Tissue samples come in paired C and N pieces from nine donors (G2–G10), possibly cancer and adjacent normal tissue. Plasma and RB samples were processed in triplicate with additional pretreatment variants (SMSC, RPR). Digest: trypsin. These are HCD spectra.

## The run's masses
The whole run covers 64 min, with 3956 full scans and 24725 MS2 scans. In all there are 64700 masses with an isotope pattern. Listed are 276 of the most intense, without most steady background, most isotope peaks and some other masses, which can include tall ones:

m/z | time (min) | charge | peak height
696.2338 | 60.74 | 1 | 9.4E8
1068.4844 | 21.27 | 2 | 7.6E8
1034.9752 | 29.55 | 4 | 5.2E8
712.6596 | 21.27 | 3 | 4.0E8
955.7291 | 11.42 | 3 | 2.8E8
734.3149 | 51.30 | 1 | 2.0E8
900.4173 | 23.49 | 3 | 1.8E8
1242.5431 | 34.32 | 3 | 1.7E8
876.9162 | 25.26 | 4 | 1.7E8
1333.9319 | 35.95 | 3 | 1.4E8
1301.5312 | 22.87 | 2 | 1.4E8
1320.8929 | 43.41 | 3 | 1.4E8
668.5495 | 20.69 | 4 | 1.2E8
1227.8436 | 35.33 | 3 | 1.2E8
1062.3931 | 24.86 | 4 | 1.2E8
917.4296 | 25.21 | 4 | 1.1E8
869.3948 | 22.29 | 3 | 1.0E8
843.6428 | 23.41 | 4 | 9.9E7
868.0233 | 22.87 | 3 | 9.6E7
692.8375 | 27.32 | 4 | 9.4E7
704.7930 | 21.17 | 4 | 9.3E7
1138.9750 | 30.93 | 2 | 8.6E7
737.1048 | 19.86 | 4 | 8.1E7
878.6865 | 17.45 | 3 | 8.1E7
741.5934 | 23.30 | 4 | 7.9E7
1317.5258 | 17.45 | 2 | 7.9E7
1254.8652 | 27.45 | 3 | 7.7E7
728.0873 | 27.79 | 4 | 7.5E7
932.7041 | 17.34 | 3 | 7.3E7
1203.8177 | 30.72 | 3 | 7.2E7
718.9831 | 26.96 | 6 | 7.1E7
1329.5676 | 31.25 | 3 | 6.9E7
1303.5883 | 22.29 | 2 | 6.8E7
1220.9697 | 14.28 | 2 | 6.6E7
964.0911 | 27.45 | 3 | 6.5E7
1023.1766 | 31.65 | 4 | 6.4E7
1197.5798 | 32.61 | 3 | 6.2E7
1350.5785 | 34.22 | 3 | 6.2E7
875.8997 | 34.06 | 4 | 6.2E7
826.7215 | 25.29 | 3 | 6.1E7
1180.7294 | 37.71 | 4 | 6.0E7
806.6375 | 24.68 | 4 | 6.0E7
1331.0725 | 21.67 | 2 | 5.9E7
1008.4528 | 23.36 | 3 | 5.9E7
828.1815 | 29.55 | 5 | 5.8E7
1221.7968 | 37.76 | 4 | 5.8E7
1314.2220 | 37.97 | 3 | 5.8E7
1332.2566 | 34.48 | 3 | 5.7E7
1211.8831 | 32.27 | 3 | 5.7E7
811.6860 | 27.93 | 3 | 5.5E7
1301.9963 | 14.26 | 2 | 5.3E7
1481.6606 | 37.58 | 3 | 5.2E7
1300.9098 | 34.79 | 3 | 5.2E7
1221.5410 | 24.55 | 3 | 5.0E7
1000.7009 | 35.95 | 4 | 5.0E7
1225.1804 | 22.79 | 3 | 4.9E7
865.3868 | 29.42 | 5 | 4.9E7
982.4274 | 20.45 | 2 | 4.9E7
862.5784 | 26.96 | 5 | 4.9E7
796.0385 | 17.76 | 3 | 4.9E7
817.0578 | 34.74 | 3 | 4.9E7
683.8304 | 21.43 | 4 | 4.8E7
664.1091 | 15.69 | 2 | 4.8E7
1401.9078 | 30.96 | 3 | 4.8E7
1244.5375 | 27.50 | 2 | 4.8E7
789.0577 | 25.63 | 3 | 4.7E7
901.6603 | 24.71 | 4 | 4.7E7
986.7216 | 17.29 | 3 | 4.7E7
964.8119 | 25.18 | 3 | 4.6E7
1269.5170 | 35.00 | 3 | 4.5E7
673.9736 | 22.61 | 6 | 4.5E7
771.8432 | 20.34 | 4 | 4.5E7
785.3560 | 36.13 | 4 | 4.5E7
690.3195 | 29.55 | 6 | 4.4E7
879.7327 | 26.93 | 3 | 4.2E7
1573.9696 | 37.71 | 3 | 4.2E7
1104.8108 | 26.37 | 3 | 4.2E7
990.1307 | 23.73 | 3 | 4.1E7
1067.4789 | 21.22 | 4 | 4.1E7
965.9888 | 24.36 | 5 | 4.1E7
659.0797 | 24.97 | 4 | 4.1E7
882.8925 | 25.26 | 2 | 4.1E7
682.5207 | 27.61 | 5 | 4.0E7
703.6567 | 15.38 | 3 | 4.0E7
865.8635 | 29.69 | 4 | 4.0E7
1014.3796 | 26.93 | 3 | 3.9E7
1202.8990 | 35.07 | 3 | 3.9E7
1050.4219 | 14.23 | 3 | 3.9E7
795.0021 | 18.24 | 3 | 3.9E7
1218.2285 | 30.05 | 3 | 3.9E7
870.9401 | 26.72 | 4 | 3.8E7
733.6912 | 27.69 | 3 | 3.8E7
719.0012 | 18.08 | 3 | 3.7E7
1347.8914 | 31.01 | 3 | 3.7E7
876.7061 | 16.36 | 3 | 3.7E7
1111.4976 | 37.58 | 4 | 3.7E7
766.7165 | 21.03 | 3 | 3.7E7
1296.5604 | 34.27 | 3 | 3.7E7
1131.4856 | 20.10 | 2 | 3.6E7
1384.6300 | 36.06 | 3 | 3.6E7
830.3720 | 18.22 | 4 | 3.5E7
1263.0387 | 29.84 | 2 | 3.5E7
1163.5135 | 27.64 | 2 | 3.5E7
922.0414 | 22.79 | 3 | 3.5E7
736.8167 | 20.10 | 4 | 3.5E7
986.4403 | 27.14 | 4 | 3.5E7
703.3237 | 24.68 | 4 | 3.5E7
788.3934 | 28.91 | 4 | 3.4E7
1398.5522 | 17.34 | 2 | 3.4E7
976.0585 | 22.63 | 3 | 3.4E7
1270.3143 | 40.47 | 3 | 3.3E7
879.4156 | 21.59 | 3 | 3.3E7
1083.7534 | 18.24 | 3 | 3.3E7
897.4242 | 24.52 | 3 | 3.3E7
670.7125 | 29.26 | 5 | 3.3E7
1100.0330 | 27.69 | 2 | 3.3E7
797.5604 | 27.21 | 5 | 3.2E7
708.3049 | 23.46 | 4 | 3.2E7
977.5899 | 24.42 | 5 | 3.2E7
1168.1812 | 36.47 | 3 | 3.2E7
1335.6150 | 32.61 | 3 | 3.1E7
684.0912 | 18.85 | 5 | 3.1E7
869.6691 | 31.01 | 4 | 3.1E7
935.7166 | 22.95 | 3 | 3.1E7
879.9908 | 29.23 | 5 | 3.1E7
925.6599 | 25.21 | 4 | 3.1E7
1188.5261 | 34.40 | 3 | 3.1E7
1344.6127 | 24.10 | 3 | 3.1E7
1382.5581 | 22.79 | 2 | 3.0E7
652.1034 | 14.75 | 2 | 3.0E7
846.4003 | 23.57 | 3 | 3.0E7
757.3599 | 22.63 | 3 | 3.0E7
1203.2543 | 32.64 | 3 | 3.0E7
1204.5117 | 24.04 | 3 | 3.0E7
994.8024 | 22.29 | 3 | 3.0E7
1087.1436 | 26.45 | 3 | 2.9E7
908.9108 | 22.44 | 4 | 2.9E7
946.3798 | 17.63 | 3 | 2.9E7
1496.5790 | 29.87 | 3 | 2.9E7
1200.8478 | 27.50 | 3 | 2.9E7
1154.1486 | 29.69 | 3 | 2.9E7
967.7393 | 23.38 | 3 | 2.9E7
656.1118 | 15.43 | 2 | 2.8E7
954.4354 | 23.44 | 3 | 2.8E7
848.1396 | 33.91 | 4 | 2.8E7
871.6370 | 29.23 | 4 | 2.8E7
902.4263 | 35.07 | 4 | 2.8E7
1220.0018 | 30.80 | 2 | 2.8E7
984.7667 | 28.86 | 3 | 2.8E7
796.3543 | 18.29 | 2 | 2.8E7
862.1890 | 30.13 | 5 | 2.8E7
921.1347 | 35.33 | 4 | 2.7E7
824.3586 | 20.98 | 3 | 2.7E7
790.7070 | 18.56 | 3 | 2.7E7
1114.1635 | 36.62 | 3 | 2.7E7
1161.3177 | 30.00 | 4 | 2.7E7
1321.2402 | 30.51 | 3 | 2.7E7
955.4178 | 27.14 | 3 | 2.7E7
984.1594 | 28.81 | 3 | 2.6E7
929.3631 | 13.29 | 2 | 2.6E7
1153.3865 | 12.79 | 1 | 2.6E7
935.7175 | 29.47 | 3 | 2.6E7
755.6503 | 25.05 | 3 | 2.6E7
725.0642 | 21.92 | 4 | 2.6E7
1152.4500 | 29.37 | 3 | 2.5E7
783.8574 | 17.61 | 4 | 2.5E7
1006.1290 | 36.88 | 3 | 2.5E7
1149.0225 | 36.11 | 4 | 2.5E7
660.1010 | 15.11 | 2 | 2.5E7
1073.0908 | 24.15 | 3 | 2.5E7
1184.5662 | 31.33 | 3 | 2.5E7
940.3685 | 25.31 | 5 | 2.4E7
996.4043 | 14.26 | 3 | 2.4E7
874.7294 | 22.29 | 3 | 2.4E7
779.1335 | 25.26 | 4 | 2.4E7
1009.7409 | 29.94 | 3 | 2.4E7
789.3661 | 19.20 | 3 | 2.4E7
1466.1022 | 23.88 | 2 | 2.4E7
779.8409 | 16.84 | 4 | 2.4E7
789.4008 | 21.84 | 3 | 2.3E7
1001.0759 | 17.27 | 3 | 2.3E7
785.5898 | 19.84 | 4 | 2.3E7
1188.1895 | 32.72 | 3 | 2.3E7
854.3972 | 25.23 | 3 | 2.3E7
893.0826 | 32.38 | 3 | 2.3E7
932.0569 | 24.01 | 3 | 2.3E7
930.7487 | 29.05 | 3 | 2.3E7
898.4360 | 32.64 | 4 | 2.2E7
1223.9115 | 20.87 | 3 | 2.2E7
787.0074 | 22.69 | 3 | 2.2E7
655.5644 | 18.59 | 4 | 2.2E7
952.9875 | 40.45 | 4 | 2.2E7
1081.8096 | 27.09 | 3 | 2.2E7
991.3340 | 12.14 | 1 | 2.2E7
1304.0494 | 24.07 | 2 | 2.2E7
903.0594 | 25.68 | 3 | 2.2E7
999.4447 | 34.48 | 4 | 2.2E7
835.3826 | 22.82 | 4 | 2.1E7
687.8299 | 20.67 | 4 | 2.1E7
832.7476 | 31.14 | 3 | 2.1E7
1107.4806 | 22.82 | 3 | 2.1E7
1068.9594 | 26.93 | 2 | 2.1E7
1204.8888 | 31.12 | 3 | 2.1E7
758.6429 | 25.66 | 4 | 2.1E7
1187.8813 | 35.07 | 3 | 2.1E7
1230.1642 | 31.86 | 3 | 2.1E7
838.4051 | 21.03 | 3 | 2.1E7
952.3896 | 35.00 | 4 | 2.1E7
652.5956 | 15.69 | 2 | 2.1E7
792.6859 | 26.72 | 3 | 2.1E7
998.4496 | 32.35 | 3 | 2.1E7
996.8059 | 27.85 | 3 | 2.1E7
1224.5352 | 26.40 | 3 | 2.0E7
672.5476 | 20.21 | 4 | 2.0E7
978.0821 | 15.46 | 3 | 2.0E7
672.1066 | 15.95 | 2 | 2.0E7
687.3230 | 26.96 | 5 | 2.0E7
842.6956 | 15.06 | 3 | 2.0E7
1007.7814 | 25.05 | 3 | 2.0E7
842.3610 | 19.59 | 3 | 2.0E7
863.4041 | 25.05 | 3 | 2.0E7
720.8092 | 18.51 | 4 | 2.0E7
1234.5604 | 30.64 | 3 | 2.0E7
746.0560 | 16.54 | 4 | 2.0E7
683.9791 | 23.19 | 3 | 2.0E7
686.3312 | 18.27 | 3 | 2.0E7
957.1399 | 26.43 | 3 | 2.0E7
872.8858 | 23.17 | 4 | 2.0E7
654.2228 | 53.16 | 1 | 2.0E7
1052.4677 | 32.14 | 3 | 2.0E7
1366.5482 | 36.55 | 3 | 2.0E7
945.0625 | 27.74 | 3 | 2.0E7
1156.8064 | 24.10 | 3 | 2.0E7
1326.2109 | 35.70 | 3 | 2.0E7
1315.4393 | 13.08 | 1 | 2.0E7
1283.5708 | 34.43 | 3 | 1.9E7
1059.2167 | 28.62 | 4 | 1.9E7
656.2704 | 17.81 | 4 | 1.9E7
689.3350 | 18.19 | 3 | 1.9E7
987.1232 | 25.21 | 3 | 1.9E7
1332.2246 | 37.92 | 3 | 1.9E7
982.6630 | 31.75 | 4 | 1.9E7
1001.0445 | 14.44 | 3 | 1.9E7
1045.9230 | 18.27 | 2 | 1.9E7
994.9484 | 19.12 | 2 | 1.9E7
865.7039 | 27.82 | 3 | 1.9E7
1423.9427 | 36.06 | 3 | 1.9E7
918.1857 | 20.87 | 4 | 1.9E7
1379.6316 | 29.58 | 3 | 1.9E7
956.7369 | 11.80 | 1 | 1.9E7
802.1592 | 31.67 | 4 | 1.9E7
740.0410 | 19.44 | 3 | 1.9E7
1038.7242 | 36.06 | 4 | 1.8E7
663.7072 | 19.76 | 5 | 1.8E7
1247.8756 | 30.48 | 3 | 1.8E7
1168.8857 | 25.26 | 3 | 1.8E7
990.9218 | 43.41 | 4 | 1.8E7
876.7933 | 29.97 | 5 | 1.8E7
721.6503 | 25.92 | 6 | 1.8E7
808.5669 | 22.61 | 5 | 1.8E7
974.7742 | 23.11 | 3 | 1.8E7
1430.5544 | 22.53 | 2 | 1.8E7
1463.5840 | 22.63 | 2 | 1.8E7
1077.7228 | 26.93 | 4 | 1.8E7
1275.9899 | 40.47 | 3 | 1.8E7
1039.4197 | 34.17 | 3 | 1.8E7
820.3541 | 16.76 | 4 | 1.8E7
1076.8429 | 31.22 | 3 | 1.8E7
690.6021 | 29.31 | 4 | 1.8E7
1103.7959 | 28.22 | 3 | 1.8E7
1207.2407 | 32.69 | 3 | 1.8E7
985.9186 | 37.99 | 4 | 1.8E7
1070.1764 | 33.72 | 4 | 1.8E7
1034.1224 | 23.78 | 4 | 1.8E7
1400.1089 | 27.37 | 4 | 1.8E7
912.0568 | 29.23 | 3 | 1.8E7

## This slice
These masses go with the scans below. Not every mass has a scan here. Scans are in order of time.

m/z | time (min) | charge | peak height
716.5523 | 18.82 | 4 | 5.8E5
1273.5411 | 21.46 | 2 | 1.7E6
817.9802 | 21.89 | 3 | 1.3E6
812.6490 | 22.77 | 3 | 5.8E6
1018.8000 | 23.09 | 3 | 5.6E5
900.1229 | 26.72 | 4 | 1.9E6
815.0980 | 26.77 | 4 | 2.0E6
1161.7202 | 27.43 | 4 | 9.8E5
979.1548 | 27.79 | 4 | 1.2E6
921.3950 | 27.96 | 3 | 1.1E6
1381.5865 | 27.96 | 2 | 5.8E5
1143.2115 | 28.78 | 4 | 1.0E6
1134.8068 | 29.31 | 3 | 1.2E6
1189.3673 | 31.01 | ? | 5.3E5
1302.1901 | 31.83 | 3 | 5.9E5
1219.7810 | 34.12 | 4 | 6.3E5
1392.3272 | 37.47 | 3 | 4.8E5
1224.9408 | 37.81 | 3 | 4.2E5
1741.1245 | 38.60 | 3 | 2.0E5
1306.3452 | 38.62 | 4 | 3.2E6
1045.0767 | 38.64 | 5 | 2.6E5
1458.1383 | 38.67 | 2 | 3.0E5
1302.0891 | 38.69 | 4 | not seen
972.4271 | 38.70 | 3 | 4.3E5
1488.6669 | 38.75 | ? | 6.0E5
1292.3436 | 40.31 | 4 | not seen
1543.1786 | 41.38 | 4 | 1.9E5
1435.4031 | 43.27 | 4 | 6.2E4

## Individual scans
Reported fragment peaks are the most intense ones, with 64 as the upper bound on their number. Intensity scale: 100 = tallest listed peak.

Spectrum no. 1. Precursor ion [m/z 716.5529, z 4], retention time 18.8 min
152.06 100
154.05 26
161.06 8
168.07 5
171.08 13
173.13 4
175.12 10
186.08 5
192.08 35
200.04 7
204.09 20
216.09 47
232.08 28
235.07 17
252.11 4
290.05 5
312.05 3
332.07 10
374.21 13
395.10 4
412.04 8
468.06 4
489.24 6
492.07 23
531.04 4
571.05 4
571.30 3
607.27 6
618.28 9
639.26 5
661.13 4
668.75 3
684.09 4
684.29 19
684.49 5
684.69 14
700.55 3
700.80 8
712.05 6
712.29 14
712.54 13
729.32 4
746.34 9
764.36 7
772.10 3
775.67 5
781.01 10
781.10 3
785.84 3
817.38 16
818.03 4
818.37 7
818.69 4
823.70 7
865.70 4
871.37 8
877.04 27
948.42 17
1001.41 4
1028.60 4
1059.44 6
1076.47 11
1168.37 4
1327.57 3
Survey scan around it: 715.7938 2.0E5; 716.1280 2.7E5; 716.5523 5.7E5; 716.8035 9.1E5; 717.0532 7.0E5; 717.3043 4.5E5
What it could be:
* SM[Oxidation]C[Carbamidomethyl]QGNRDENQSINHQMAQEDAQR	very strong
Fragment matches:
m/z 171.08: b2-CH4SO
m/z 175.12: y1
m/z 235.07: b2
m/z 374.21: y3
m/z 395.10: b3
m/z 489.24: y4
m/z 607.27: y10²⁺
m/z 618.28: y5
m/z 639.26: b16³⁺
m/z 668.75: b11²⁺
m/z 700.55: p-CH4SO⁴⁺
m/z 700.80: p-CH4SO⁴⁺ iso1
m/z 712.05: p-H2O⁴⁺
m/z 712.29: p-NH3⁴⁺
m/z 712.54: p-NH3⁴⁺ iso1
m/z 729.32: y6-NH3
m/z 746.34: y6
m/z 764.36: y13²⁺
m/z 781.01: y20³⁺
m/z 817.38: y7
m/z 823.70: y21³⁺
m/z 877.04: y22³⁺
m/z 948.42: y8
m/z 1076.47: y9
m/z 1327.57: y11

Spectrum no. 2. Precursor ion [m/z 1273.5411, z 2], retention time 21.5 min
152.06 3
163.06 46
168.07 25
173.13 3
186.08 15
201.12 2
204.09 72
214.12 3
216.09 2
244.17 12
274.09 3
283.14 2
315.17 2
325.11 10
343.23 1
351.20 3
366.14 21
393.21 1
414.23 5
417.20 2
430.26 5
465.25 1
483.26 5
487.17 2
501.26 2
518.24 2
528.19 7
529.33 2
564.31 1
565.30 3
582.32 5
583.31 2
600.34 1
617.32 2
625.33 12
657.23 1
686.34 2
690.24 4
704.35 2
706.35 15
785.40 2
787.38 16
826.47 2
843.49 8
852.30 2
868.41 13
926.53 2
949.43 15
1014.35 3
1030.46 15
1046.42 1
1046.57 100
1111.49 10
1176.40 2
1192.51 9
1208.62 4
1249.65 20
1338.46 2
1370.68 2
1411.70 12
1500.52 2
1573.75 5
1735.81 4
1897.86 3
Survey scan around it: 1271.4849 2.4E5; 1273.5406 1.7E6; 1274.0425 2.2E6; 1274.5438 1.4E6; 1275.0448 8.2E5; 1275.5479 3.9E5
What it could be:
* TVN[Glycan:HexNAc2Hex8]VSVPK	strong
Fragment matches:
m/z 168.07: ox HexNAc-2H2O
m/z 173.13: a2
m/z 186.08: ox HexNAc-H2O
m/z 201.12: b2
m/z 204.09: ox HexNAc
m/z 214.12: VN internal
m/z 244.17: y2
m/z 315.17: b3
m/z 343.23: y3
m/z 366.14: ox HexHexNAc
m/z 414.23: b4
m/z 430.26: y4
m/z 483.26: b5-H2O
m/z 501.26: b5
m/z 528.19: ox Hex2HexNAc
m/z 529.33: y5
m/z 582.32: b6-H2O
m/z 600.34: b6
m/z 625.33: Y2²⁺
m/z 706.35: Y3²⁺
m/z 787.38: Y4²⁺
m/z 843.49: Y0
m/z 868.41: Y5²⁺
m/z 1046.57: Y1
m/z 1249.65: Y2
m/z 1411.70: Y3
m/z 1573.75: Y4
m/z 1735.81: Y5

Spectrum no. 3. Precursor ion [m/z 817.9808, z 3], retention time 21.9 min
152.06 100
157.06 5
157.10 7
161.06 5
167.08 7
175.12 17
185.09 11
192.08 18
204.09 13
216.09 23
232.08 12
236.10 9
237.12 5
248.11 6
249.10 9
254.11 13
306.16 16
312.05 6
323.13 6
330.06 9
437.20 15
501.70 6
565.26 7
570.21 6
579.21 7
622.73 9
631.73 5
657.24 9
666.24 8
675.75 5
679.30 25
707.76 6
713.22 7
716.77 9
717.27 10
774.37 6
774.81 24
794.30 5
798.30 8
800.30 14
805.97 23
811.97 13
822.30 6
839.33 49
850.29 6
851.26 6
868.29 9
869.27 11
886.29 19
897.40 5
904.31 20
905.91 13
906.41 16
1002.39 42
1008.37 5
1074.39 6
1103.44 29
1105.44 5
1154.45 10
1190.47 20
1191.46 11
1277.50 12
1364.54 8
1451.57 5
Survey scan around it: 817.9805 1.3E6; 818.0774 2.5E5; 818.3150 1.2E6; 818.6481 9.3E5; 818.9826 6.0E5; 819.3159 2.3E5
What it could be:
* QHM[Oxidation]DSDSSPSSSSTYC[Carbamidomethyl]NQMMR	very strong
Fragment matches:
m/z 157.10: SP-CO internal
m/z 167.08: SP-H2O internal
m/z 175.12: y1
m/z 185.09: SP internal
m/z 248.11: b2-H2O
m/z 249.10: b2-NH3
m/z 306.16: y2
m/z 437.20: y3
m/z 501.70: y7²⁺
m/z 565.26: y4
m/z 579.21: b11-H2O²⁺
m/z 622.73: b12-H2O²⁺
m/z 631.73: b12²⁺
m/z 666.24: b13-H2O²⁺
m/z 679.30: y5
m/z 713.22: b6-NH3
m/z 716.77: b14-H2O²⁺
m/z 717.27: b14-H2O²⁺ iso1
m/z 774.81: y13²⁺
m/z 798.30: b15-H2O²⁺
m/z 811.97: p-H2O³⁺
m/z 822.30: y6-NH3
m/z 839.33: y6
m/z 886.29: b8-H2O
m/z 904.31: b8
m/z 1002.39: y7
m/z 1008.37: b18²⁺
m/z 1103.44: y8
m/z 1190.47: y9
m/z 1277.50: y10
m/z 1364.54: y11
m/z 1451.57: y12

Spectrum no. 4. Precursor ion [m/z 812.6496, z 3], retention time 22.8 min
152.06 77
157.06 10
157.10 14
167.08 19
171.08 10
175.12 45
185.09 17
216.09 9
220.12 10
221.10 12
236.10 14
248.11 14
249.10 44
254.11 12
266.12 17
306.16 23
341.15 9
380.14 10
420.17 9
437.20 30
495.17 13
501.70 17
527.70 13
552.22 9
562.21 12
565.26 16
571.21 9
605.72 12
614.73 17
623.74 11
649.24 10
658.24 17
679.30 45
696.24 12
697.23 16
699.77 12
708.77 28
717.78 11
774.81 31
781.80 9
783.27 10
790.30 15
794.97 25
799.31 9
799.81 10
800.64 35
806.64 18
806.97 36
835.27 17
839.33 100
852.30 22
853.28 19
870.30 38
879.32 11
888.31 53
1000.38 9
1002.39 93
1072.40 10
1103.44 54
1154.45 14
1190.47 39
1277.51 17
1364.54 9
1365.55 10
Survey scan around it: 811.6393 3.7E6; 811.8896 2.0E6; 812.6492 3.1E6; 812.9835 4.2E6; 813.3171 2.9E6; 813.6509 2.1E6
Compared with scan 3, the neutral mass is about 15.99 Da lighter. Recurring here: scan 3's y6, y7, y7²⁺, y8, y9, y10, y11 and y13²⁺. Shifted by that mass, divided by the ion's charge: scan 3's b8 to 888.31, b12²⁺ to 623.74, b18²⁺ to 1000.38.
What it could be:
* QHMDSDSSPSSSSTYC[Carbamidomethyl]NQMMR	very strong
Fragment matches:
m/z 157.10: SP-CO internal
m/z 167.08: SP-H2O internal
m/z 175.12: y1
m/z 185.09: SP internal
m/z 248.11: b2-H2O
m/z 249.10: b2-NH3
m/z 266.12: b2
m/z 306.16: y2
m/z 380.14: b3-NH3
m/z 420.17: y6²⁺
m/z 437.20: y3
m/z 495.17: b4-NH3
m/z 501.70: y7²⁺
m/z 527.70: b10-H2O²⁺
m/z 552.22: y8²⁺
m/z 565.26: y4
m/z 571.21: b11-H2O²⁺
m/z 614.73: b12-H2O²⁺
m/z 623.74: b12²⁺
m/z 658.24: b13-H2O²⁺
m/z 679.30: y5
m/z 696.24: b6-H2O
m/z 697.23: b6-NH3
m/z 708.77: b14-H2O²⁺
m/z 717.78: b14²⁺
m/z 774.81: y13²⁺
m/z 783.27: b7-H2O
m/z 790.30: b15-H2O²⁺
m/z 799.31: b15²⁺
m/z 799.81: b15²⁺ iso1
m/z 806.64: p-H2O³⁺
m/z 806.97: p-NH3³⁺
m/z 839.33: y6
m/z 870.30: b8-H2O
m/z 879.32: b16²⁺
m/z 888.31: b8
m/z 1000.38: b18²⁺
m/z 1002.39: y7
m/z 1072.40: b10
m/z 1103.44: y8
m/z 1154.45: y20²⁺
m/z 1190.47: y9
m/z 1277.51: y10
m/z 1364.54: y11
m/z 1365.55: y11 iso1

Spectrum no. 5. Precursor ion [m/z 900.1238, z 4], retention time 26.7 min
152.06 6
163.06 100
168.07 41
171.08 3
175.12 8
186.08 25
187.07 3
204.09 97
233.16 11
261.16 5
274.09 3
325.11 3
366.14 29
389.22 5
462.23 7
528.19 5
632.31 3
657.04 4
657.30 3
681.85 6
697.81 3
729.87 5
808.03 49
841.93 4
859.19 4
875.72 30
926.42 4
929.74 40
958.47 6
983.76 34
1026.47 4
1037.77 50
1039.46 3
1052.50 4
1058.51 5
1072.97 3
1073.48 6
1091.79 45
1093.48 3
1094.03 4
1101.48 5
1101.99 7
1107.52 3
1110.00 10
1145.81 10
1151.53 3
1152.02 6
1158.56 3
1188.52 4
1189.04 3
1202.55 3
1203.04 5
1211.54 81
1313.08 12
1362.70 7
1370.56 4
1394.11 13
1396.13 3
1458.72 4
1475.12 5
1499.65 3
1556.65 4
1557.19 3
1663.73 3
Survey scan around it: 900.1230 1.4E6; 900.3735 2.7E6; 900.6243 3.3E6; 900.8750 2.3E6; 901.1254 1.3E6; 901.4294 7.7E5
What it could be:
* FLQQDKYEC[Carbamidomethyl]HFFN[Glycan:HexNAc2Hex6]GTER	strong
Fragment matches:
m/z 168.07: ox HexNAc-2H2O
m/z 175.12: y1
m/z 186.08: ox HexNAc-H2O
m/z 204.09: ox HexNAc
m/z 233.16: a2
m/z 261.16: b2
m/z 366.14: ox HexHexNAc
m/z 389.22: b3
m/z 462.23: y4
m/z 528.19: ox Hex2HexNAc
m/z 632.31: b5
m/z 657.04: Y2⁴⁺
m/z 657.30: Y2⁴⁺ iso1
m/z 808.03: Y1³⁺
m/z 875.72: Y2³⁺
m/z 929.74: Y3³⁺
m/z 983.76: Y4³⁺
m/z 1037.77: Y5³⁺
m/z 1052.50: b8
m/z 1110.00: Y0²⁺
m/z 1211.54: Y1²⁺
m/z 1313.08: Y2²⁺
m/z 1394.11: Y3²⁺
m/z 1475.12: Y4²⁺

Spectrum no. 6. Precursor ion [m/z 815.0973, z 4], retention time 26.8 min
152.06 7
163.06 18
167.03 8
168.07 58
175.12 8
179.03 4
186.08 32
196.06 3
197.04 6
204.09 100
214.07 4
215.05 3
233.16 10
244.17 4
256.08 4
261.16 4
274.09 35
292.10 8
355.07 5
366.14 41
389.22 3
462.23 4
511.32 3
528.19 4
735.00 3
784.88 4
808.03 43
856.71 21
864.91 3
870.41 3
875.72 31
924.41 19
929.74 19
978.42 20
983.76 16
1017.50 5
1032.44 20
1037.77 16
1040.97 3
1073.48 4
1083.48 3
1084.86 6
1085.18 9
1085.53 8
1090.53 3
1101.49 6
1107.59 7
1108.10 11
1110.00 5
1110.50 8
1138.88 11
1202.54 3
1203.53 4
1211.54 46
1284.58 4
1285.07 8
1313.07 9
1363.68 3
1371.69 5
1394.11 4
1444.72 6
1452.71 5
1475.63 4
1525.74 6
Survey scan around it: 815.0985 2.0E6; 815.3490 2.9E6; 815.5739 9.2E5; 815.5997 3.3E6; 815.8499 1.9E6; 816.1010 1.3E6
What it could be:
* FLQQDKYEC[Carbamidomethyl]HFFNGTER, glycosylated (about 1038 Da of glycan, composition uncertain)	strong
Fragment matches:
m/z 168.07: ox HexNAc-2H2O
m/z 175.12: y1
m/z 186.08: ox HexNAc-H2O
m/z 204.09: ox HexNAc
m/z 233.16: a2
m/z 261.16: b2
m/z 366.14: ox HexHexNAc
m/z 389.22: b3
m/z 462.23: y4
m/z 528.19: ox Hex2HexNAc
m/z 808.03: Y1³⁺
m/z 856.71: Y1+Fuc³⁺
m/z 870.41: y7
m/z 875.72: Y2³⁺
m/z 924.41: Y2+Fuc³⁺
m/z 929.74: Y3³⁺
m/z 983.76: Y4³⁺
m/z 1037.77: Y5³⁺
m/z 1110.00: Y0²⁺
m/z 1110.50: Y0²⁺ iso1
m/z 1211.54: Y1²⁺
m/z 1284.58: Y1+Fuc²⁺
m/z 1285.07: Y1+Fuc²⁺ iso1
m/z 1313.07: Y2²⁺
m/z 1394.11: Y3²⁺

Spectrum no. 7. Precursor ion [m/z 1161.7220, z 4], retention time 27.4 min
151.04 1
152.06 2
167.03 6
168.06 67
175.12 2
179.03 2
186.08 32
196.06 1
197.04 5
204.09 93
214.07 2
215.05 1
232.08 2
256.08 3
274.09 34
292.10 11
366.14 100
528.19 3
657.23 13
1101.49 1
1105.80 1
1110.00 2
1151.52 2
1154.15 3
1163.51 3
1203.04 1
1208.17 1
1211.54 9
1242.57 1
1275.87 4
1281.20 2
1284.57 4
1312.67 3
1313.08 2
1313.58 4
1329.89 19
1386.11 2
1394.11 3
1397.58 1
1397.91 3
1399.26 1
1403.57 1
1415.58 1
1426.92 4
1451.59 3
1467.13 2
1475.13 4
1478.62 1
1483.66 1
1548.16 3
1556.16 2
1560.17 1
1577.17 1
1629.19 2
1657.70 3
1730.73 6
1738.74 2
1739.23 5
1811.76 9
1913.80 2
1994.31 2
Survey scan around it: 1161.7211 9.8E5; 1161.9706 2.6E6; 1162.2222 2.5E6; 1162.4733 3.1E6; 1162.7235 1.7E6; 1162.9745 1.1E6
What it could be: none found

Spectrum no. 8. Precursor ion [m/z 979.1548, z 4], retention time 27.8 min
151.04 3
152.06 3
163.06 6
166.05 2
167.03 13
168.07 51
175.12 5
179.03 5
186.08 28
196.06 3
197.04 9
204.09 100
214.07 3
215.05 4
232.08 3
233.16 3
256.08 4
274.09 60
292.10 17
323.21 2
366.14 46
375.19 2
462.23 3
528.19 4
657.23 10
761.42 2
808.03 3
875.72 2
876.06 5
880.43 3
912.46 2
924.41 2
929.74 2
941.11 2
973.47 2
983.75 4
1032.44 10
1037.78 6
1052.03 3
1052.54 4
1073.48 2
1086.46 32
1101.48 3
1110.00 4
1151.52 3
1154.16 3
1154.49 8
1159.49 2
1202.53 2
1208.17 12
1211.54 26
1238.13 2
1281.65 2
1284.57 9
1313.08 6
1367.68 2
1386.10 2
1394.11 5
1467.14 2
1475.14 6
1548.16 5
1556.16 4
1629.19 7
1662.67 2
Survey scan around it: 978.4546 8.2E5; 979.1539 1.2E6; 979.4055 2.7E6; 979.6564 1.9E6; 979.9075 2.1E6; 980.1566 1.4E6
What it could be: unassigned

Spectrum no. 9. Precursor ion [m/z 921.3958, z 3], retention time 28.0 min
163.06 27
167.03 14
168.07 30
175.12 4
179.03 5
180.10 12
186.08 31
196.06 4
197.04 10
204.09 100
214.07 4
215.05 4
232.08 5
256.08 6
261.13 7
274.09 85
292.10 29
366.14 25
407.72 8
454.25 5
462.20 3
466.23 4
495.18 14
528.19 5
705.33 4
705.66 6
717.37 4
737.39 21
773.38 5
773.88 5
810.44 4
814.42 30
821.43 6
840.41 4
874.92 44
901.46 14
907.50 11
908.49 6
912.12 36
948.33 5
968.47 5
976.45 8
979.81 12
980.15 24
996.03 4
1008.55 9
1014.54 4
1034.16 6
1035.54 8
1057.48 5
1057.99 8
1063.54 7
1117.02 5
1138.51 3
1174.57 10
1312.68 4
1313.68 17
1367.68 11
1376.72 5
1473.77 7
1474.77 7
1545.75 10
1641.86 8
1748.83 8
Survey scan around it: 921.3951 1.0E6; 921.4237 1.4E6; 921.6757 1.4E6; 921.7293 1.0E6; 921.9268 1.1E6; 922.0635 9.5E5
What it could be:
* NGTVC[Carbamidomethyl]LSPPC[Carbamidomethyl]TLAR, glycosylated (about 1216 Da of glycan, composition uncertain)	strong
Fragment matches:
m/z 168.07: ox HexNAc-2H2O
m/z 175.12: y1
m/z 186.08: ox HexNAc-H2O
m/z 204.09: ox HexNAc
m/z 366.14: ox HexHexNAc
m/z 407.72: y7²⁺
m/z 528.19: ox Hex2HexNAc
m/z 705.33: Y3³⁺
m/z 705.66: Y3³⁺ iso1
m/z 717.37: y6
m/z 773.38: Y0²⁺
m/z 773.88: Y0²⁺ iso1
m/z 814.42: y7
m/z 874.92: Y1²⁺
m/z 901.46: y8
m/z 976.45: Y2²⁺
m/z 1014.54: y9
m/z 1057.48: Y3²⁺
m/z 1057.99: Y3²⁺ iso1
m/z 1138.51: Y4²⁺
m/z 1174.57: y10
m/z 1545.75: Y0
m/z 1748.83: Y1

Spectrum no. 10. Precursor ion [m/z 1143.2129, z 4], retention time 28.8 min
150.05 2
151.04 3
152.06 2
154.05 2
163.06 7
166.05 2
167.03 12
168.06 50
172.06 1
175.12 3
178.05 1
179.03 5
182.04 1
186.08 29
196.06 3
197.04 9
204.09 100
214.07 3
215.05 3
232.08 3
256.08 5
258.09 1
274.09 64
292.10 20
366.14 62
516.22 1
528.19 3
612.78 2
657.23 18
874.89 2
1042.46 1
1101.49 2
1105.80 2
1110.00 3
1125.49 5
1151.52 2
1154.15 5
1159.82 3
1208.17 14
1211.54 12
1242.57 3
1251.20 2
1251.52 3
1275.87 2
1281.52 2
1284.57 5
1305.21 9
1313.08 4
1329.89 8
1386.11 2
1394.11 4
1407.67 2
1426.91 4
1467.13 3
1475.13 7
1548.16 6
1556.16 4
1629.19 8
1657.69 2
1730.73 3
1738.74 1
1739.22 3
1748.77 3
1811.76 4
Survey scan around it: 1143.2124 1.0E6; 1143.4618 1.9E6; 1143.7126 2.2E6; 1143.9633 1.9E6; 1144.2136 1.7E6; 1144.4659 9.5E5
What it could be: unidentified

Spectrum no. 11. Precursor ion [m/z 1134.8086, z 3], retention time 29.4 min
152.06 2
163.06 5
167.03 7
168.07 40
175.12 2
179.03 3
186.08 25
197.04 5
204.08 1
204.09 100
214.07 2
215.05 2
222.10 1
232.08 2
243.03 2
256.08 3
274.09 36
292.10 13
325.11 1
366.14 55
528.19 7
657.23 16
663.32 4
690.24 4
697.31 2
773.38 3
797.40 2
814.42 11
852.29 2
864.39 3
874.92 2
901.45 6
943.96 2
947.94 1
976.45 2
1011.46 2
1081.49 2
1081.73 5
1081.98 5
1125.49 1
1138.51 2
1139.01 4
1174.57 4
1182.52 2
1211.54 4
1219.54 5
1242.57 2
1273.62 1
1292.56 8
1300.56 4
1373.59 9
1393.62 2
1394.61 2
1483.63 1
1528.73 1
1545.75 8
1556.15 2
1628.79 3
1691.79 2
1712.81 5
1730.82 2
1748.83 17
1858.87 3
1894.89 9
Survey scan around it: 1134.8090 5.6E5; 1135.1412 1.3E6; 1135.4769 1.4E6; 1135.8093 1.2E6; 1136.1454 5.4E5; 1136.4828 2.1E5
What it could be:
* N[Glycan:HexNAc3Hex5Fuc1NeuAc1]GTVC[Carbamidomethyl]LSPPC[Carbamidomethyl]TLAR	strong
Fragment matches:
m/z 168.07: ox HexNAc-2H2O
m/z 175.12: y1
m/z 186.08: ox HexNAc-H2O
m/z 204.09: ox HexNAc
m/z 274.09: ox NeuAc-H2O
m/z 292.10: ox NeuAc
m/z 366.14: ox HexHexNAc
m/z 528.19: ox Hex2HexNAc
m/z 657.23: ox HexHexNAcNeuAc
m/z 773.38: Y0²⁺
m/z 797.40: y7-NH3
m/z 814.42: y7
m/z 874.92: Y1²⁺
m/z 901.45: y8
m/z 947.94: Y1+Fuc²⁺
m/z 976.45: Y2²⁺
m/z 1138.51: Y4²⁺
m/z 1139.01: Y4²⁺ iso1
m/z 1174.57: y10
m/z 1219.54: Y5²⁺
m/z 1545.75: Y0
m/z 1748.83: Y1
m/z 1894.89: Y1+Fuc

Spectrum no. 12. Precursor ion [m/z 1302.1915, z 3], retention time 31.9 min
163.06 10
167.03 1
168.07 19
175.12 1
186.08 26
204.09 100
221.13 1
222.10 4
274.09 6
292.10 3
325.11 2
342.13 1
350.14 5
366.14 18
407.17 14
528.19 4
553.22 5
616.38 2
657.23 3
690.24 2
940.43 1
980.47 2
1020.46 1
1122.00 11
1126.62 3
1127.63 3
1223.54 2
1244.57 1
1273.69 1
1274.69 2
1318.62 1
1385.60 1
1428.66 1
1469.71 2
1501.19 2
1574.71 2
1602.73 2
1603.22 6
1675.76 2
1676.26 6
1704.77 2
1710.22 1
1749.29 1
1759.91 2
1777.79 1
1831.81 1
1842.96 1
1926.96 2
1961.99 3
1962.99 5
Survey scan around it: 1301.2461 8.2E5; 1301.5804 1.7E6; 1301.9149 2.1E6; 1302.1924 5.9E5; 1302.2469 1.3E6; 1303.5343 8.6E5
What it could be: unassigned

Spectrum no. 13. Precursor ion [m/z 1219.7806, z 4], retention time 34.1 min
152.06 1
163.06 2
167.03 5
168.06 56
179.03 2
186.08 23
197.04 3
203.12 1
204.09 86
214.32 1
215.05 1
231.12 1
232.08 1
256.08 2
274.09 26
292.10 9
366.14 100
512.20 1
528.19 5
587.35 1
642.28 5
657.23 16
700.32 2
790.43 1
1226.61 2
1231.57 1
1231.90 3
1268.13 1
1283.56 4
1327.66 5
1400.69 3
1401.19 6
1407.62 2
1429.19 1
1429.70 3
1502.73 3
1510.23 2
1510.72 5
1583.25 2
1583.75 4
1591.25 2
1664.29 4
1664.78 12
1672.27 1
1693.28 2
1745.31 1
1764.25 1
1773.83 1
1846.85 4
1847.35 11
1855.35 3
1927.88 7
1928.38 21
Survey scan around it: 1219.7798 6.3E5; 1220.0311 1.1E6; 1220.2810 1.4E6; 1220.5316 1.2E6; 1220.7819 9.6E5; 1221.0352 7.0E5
What it could be: not identified

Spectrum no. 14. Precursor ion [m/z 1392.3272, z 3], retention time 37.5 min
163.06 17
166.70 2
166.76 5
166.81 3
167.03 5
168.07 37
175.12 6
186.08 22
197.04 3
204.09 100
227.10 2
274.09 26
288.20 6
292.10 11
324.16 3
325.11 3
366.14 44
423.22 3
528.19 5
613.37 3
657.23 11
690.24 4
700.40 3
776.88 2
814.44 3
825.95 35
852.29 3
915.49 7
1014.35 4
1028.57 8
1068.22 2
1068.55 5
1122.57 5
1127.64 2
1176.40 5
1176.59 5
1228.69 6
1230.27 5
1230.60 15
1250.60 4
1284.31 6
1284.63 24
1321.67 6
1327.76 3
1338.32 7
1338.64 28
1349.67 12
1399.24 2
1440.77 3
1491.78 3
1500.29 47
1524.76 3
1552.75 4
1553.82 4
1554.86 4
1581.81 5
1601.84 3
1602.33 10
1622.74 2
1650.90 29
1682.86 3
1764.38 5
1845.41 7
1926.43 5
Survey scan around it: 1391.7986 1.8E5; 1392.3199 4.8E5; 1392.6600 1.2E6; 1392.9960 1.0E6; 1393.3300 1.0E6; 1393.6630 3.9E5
What it could be:
* RSNYTPITNVPPEVTVLTNSPVELR carrying about 1378 Da of N-glycan of unsettled composition	strong
Fragment matches:
m/z 168.07: ox HexNAc-2H2O
m/z 175.12: y1
m/z 186.08: ox HexNAc-H2O
m/z 204.09: ox HexNAc
m/z 227.10: PE internal
m/z 288.20: y2
m/z 324.16: PPE internal
m/z 366.14: ox HexHexNAc
m/z 423.22: VPPE internal
m/z 528.19: ox Hex2HexNAc
m/z 613.37: y5
m/z 700.40: y6
m/z 814.44: y7
m/z 825.95: y15²⁺
m/z 915.49: y8
m/z 1028.57: y9
m/z 1068.22: Y2³⁺
m/z 1068.55: Y2³⁺ iso1
m/z 1127.64: y10
m/z 1228.69: y11
m/z 1230.27: Y5³⁺
m/z 1230.60: Y5³⁺ iso1
m/z 1327.76: y12
m/z 1500.29: Y1²⁺
m/z 1650.90: y15
m/z 1682.86: Y3²⁺

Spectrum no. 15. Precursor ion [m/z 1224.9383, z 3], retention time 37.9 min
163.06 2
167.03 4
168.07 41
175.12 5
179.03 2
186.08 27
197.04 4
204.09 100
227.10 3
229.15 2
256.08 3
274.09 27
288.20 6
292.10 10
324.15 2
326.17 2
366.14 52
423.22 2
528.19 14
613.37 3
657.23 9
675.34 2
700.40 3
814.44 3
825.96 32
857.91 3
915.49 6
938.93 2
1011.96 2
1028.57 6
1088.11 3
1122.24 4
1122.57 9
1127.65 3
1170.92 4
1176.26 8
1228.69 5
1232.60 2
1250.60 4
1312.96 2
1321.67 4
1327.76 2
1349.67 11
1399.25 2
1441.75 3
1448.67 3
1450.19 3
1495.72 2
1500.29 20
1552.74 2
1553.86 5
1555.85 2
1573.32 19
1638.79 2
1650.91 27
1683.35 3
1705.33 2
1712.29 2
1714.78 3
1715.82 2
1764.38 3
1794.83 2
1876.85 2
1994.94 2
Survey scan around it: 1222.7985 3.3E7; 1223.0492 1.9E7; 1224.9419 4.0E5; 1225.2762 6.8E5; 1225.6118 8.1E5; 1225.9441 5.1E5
What it could be:
* RSNYTPITNVPPEVTVLTNSPVELR with an N-glycan of about 876 Da, composition not settled	strong
Fragment matches:
m/z 168.07: ox HexNAc-2H2O
m/z 175.12: y1
m/z 186.08: ox HexNAc-H2O
m/z 204.09: ox HexNAc
m/z 227.10: PE internal
m/z 288.20: y2
m/z 324.15: PPE internal
m/z 326.17: PEV internal
m/z 366.14: ox HexHexNAc
m/z 423.22: VPPE internal
m/z 528.19: ox Hex2HexNAc
m/z 613.37: y5
m/z 700.40: y6
m/z 814.44: y7
m/z 825.96: y15²⁺
m/z 915.49: y8
m/z 1028.57: y9
m/z 1088.11: y20²⁺
m/z 1122.24: Y3³⁺
m/z 1122.57: Y3³⁺ iso1
m/z 1127.65: y10
m/z 1176.26: Y4³⁺
m/z 1228.69: y11
m/z 1327.76: y12
m/z 1500.29: Y1²⁺
m/z 1553.86: y14
m/z 1573.32: Y1+Fuc²⁺
m/z 1650.91: y15

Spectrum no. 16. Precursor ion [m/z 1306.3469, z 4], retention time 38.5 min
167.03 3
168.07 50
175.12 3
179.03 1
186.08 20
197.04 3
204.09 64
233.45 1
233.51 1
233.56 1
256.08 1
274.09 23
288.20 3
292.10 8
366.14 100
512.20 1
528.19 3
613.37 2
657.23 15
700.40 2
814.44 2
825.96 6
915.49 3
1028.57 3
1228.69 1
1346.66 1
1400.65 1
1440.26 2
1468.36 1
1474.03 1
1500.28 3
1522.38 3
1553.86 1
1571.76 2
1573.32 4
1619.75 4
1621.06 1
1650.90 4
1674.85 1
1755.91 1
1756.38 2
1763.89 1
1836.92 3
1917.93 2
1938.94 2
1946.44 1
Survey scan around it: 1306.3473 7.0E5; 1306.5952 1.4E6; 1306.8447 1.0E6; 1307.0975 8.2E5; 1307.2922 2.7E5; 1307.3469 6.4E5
What it could be:
* RSN[Glycan:HexNAc5Hex6Fuc1NeuAc1]YTPITNVPPEVTVLTNSPVELR via the M+1 peak	strong
Fragment matches:
m/z 168.07: ox HexNAc-2H2O
m/z 175.12: y1
m/z 186.08: ox HexNAc-H2O
m/z 204.09: ox HexNAc
m/z 274.09: ox NeuAc-H2O
m/z 288.20: y2
m/z 292.10: ox NeuAc
m/z 366.14: ox HexHexNAc
m/z 512.20: ox HexHexNAcFuc
m/z 528.19: ox Hex2HexNAc
m/z 613.37: y5
m/z 657.23: ox HexHexNAcNeuAc
m/z 700.40: y6
m/z 814.44: y7
m/z 825.96: y15²⁺
m/z 915.49: y8
m/z 1028.57: y9
m/z 1228.69: y11
m/z 1500.28: Y1²⁺
m/z 1553.86: y14
m/z 1573.32: Y1+Fuc²⁺
m/z 1650.90: y15
m/z 1674.85: Y2+Fuc²⁺
m/z 1763.89: Y4²⁺

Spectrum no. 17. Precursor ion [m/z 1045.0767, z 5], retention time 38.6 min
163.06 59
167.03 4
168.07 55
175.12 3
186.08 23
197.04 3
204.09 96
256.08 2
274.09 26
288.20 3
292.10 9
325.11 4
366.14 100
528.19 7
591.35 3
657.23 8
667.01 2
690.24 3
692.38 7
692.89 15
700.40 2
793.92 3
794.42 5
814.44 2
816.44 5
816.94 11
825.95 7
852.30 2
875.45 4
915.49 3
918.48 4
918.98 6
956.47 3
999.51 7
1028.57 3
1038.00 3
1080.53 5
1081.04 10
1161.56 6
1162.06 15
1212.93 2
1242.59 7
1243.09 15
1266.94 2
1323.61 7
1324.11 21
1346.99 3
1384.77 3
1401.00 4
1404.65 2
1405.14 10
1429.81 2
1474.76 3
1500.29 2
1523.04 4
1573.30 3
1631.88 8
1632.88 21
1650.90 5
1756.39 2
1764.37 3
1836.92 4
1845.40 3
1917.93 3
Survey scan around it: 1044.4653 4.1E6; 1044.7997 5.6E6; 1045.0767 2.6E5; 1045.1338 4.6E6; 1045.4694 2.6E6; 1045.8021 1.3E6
What it could be:
* RSN[Glycan:HexNAc5Hex6Fuc1NeuAc1]YTPITNVPPEVTVLTNSPVELR	strong
Fragment matches:
m/z 168.07: ox HexNAc-2H2O
m/z 175.12: y1
m/z 186.08: ox HexNAc-H2O
m/z 204.09: ox HexNAc
m/z 274.09: ox NeuAc-H2O
m/z 288.20: y2
m/z 292.10: ox NeuAc
m/z 366.14: ox HexHexNAc
m/z 528.19: ox Hex2HexNAc
m/z 657.23: ox HexHexNAcNeuAc
m/z 700.40: y6
m/z 814.44: y7
m/z 816.94: y15-H2O²⁺
m/z 825.95: y15²⁺
m/z 915.49: y8
m/z 1028.57: y9
m/z 1500.29: Y1²⁺
m/z 1573.30: Y1+Fuc²⁺
m/z 1632.88: y15-H2O
m/z 1650.90: y15

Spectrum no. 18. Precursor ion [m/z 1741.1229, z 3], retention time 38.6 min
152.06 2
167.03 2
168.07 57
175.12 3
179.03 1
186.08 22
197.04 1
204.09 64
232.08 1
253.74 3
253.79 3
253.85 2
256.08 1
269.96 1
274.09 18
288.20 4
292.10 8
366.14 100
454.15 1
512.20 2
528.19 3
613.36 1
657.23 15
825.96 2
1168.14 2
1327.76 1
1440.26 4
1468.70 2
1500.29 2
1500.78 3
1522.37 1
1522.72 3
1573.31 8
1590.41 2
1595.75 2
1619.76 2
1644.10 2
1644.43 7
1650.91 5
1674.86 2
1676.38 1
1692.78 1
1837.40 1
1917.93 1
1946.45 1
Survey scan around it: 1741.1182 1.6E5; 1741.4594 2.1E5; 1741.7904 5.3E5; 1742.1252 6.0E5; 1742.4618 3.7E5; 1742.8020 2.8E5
What it could be:
* RSN[Glycan:HexNAc5Hex6Fuc1NeuAc1]YTPITNVPPEVTVLTNSPVELR	strong
Fragment matches:
m/z 168.07: ox HexNAc-2H2O
m/z 175.12: y1
m/z 186.08: ox HexNAc-H2O
m/z 204.09: ox HexNAc
m/z 274.09: ox NeuAc-H2O
m/z 288.20: y2
m/z 292.10: ox NeuAc
m/z 366.14: ox HexHexNAc
m/z 512.20: ox HexHexNAcFuc
m/z 528.19: ox Hex2HexNAc
m/z 613.36: y5
m/z 657.23: ox HexHexNAcNeuAc
m/z 825.96: y15²⁺
m/z 1327.76: y12
m/z 1500.29: Y1²⁺
m/z 1573.31: Y1+Fuc²⁺
m/z 1650.91: y15
m/z 1674.86: Y2+Fuc²⁺

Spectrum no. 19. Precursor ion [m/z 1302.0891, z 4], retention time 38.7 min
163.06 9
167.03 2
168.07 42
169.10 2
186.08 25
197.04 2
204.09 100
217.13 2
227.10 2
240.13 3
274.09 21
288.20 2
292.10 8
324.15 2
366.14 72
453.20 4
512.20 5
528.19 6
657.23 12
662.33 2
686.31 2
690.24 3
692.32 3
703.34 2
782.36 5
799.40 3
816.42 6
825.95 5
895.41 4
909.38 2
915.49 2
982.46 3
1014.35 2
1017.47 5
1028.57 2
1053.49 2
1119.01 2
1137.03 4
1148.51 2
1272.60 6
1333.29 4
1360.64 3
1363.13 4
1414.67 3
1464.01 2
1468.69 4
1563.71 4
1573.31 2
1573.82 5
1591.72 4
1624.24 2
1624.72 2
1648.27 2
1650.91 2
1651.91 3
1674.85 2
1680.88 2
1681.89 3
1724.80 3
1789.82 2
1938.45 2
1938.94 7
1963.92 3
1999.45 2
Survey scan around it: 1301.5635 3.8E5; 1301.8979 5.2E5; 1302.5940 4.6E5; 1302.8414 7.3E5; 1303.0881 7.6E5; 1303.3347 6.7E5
What it could be: unknown

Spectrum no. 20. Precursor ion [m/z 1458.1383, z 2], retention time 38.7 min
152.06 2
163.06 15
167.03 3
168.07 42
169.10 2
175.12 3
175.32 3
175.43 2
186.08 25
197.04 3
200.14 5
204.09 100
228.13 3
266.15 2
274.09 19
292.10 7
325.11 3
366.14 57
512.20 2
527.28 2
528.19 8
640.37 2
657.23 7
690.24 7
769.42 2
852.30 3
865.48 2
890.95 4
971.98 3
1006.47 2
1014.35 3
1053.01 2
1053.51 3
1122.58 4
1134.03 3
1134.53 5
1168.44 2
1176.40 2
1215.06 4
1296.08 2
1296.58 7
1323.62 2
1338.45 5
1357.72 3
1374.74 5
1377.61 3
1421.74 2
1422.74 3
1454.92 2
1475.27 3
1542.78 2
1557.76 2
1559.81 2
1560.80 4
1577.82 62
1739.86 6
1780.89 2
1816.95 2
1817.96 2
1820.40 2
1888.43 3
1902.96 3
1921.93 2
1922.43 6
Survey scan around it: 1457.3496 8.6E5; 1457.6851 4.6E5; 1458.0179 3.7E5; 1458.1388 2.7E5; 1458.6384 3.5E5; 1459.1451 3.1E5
What it could be:
* NILDALMLNTTR carrying about 1541 Da of N-glycan of unsettled composition	strong
Fragment matches:
m/z 168.07: ox HexNAc-2H2O
m/z 175.12: y1
m/z 186.08: ox HexNAc-H2O
m/z 200.14: a2
m/z 204.09: ox HexNAc
m/z 228.13: b2
m/z 366.14: ox HexHexNAc
m/z 527.28: b5
m/z 528.19: ox Hex2HexNAc
m/z 640.37: b6
m/z 890.95: Y2²⁺
m/z 971.98: Y3²⁺
m/z 1053.01: Y4²⁺
m/z 1053.51: Y4²⁺ iso1
m/z 1134.03: Y5²⁺
m/z 1134.53: Y5²⁺ iso1
m/z 1374.74: Y0
m/z 1577.82: Y1
m/z 1780.89: Y2

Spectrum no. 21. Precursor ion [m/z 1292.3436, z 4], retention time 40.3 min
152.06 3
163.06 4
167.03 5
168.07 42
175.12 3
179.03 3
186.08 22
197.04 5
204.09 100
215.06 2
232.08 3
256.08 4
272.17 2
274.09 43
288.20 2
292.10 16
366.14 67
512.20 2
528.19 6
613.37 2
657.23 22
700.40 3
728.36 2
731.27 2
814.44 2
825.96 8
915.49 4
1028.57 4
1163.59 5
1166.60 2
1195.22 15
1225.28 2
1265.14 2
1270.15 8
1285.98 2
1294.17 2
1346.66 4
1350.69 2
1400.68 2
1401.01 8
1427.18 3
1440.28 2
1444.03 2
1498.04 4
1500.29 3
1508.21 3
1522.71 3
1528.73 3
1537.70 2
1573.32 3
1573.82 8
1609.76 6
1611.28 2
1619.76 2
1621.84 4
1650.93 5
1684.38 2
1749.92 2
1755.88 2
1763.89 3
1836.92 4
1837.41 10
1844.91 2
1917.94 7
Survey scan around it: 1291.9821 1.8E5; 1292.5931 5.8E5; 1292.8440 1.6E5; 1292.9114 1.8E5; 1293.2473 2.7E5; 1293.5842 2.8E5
What it could be:
* RSNYTPITNVPPEVTVLTNSPVELR plus an N-glycan near 2368 Da; its composition is open, taking the precursor as the M+2 isotope peak	strong
Fragment matches:
m/z 168.07: ox HexNAc-2H2O
m/z 175.12: y1
m/z 186.08: ox HexNAc-H2O
m/z 204.09: ox HexNAc
m/z 274.09: ox NeuAc-H2O
m/z 288.20: y2
m/z 292.10: ox NeuAc
m/z 366.14: ox HexHexNAc
m/z 512.20: ox HexHexNAcFuc
m/z 528.19: ox Hex2HexNAc
m/z 613.37: y5
m/z 657.23: ox HexHexNAcNeuAc
m/z 700.40: y6
m/z 814.44: y7
m/z 825.96: y15²⁺
m/z 915.49: y8
m/z 1028.57: y9
m/z 1500.29: Y1²⁺
m/z 1573.32: Y1+Fuc²⁺
m/z 1573.82: Y1+Fuc²⁺ iso1
m/z 1763.89: Y4²⁺
m/z 1844.91: Y5²⁺

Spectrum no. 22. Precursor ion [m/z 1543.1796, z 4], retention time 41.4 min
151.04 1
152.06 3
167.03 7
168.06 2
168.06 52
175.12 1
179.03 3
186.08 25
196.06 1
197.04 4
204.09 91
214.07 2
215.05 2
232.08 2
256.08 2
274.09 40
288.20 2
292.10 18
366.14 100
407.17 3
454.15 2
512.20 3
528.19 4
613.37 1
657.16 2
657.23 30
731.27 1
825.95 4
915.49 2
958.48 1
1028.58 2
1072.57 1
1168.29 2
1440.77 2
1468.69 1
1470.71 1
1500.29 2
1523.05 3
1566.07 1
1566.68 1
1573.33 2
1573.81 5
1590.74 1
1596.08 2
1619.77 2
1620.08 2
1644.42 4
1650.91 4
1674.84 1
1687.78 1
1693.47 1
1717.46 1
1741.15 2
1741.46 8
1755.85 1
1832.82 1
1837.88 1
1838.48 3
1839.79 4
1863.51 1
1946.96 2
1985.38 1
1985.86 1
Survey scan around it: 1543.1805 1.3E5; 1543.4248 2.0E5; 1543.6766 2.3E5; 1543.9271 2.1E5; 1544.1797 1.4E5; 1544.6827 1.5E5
What it could be:
* RSN[Glycan:HexNAc6Hex7Fuc1NeuAc3]YTPITNVPPEVTVLTNSPVELR via the M+1 peak	strong
Fragment matches:
m/z 168.06: ox HexNAc-2H2O
m/z 175.12: y1
m/z 186.08: ox HexNAc-H2O
m/z 204.09: ox HexNAc
m/z 274.09: ox NeuAc-H2O
m/z 288.20: y2
m/z 292.10: ox NeuAc
m/z 366.14: ox HexHexNAc
m/z 512.20: ox HexHexNAcFuc
m/z 528.19: ox Hex2HexNAc
m/z 613.37: y5
m/z 657.23: ox HexHexNAcNeuAc
m/z 825.95: y15²⁺
m/z 915.49: y8
m/z 1028.58: y9
m/z 1500.29: Y1²⁺
m/z 1573.33: Y1+Fuc²⁺
m/z 1573.81: Y1+Fuc²⁺ iso1
m/z 1650.91: y15
m/z 1674.84: Y2+Fuc²⁺

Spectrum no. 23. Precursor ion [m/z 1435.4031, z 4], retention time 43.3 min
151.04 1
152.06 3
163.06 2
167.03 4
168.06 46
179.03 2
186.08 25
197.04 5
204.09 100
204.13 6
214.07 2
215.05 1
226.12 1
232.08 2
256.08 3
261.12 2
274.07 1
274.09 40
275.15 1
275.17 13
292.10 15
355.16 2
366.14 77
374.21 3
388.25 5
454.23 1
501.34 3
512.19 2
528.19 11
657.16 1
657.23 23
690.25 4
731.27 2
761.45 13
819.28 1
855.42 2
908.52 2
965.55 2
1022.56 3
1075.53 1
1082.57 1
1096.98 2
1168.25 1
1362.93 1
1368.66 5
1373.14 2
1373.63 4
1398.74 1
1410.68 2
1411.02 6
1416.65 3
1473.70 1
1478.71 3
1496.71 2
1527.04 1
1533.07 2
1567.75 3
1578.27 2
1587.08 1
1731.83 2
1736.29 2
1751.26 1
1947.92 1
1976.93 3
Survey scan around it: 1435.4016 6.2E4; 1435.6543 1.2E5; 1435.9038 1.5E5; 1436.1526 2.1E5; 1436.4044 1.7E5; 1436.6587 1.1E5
What it could be:
* ILTNNSQTPILSPQEVVSC[Carbamidomethyl]SQYAQGC[Carbamidomethyl]EGGFPYLIAGK plus an N-glycan near 1712 Da; its composition is open	strong
Fragment matches:
m/z 168.06: ox HexNAc-2H2O
m/z 186.08: ox HexNAc-H2O
m/z 204.09: ox HexNAc
m/z 204.13: y2
m/z 226.12: PQ internal
m/z 261.12: PY internal
m/z 275.17: y3
m/z 355.16: PQE internal
m/z 366.14: ox HexHexNAc
m/z 374.21: PYL internal
m/z 388.25: y4
m/z 454.23: PQEV internal
m/z 501.34: y5
m/z 512.19: ox HexHexNAcFuc
m/z 528.19: ox Hex2HexNAc
m/z 761.45: y7
m/z 855.42: b8-NH3
m/z 908.52: y8
m/z 965.55: y9
m/z 1022.56: y10
m/z 1082.57: b10
m/z 1096.98: y20²⁺
m/z 1368.66: y13
m/z 1373.14: y25²⁺
m/z 1373.63: y25²⁺ iso1
m/z 1410.68: Y1³⁺
m/z 1411.02: Y1³⁺ iso1
m/z 1416.65: y26²⁺
m/z 1478.71: y14-H2O
m/z 1496.71: y14
m/z 1527.04: Y2+Fuc³⁺
m/z 1567.75: y15
m/z 1578.27: y29²⁺

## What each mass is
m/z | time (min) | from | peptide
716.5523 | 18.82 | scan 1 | SM[Oxidation]C[Carbamidomethyl]QGNRDENQSINHQMAQEDAQR
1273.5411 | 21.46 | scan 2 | TVN[Glycan:HexNAc2Hex8]VSVPK
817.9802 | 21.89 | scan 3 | QHM[Oxidation]DSDSSPSSSSTYC[Carbamidomethyl]NQMMR
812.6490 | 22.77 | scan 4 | QHMDSDSSPSSSSTYC[Carbamidomethyl]NQMMR
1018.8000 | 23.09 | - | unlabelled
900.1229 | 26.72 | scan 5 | FLQQDKYEC[Carbamidomethyl]HFFN[Glycan:HexNAc2Hex6]GTER
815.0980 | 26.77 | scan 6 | FLQQDKYEC[Carbamidomethyl]HFFNGTER with an N-glycan of about 1038 Da, composition not settled
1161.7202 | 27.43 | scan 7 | unlabelled
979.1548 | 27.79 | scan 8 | unlabelled
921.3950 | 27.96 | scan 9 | NGTVC[Carbamidomethyl]LSPPC[Carbamidomethyl]TLAR carrying about 1216 Da of N-glycan of unsettled composition
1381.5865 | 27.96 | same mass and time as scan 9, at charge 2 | NGTVC[Carbamidomethyl]LSPPC[Carbamidomethyl]TLAR carrying about 1216 Da of N-glycan of unsettled composition
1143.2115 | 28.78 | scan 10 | unlabelled
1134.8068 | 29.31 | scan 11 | N[Glycan:HexNAc3Hex5Fuc1NeuAc1]GTVC[Carbamidomethyl]LSPPC[Carbamidomethyl]TLAR
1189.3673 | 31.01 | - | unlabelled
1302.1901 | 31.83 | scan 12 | unlabelled
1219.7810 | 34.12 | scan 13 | unlabelled
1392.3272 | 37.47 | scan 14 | RSNYTPITNVPPEVTVLTNSPVELR, glycosylated (about 1378 Da of glycan, composition uncertain)
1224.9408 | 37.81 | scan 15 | RSNYTPITNVPPEVTVLTNSPVELR carrying about 876 Da of N-glycan of unsettled composition
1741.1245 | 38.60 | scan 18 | RSN[Glycan:HexNAc5Hex6Fuc1NeuAc1]YTPITNVPPEVTVLTNSPVELR
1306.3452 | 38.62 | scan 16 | RSN[Glycan:HexNAc5Hex6Fuc1NeuAc1]YTPITNVPPEVTVLTNSPVELR via the M+1 peak
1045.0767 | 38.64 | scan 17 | RSN[Glycan:HexNAc5Hex6Fuc1NeuAc1]YTPITNVPPEVTVLTNSPVELR
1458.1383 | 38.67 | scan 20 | NILDALMLNTTR plus an N-glycan near 1541 Da; its composition is open
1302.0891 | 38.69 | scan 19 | unlabelled
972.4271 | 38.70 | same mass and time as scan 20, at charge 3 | NILDALMLNTTR plus an N-glycan near 1541 Da; its composition is open
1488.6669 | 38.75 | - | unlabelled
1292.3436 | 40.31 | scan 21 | RSNYTPITNVPPEVTVLTNSPVELR plus an N-glycan near 2368 Da; its composition is open, taking the precursor as the M+2 isotope peak
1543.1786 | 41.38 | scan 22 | RSN[Glycan:HexNAc6Hex7Fuc1NeuAc3]YTPITNVPPEVTVLTNSPVELR via the M+1 peak
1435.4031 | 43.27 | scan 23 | ILTNNSQTPILSPQEVVSC[Carbamidomethyl]SQYAQGC[Carbamidomethyl]EGGFPYLIAGK with an N-glycan of about 1712 Da, composition not settled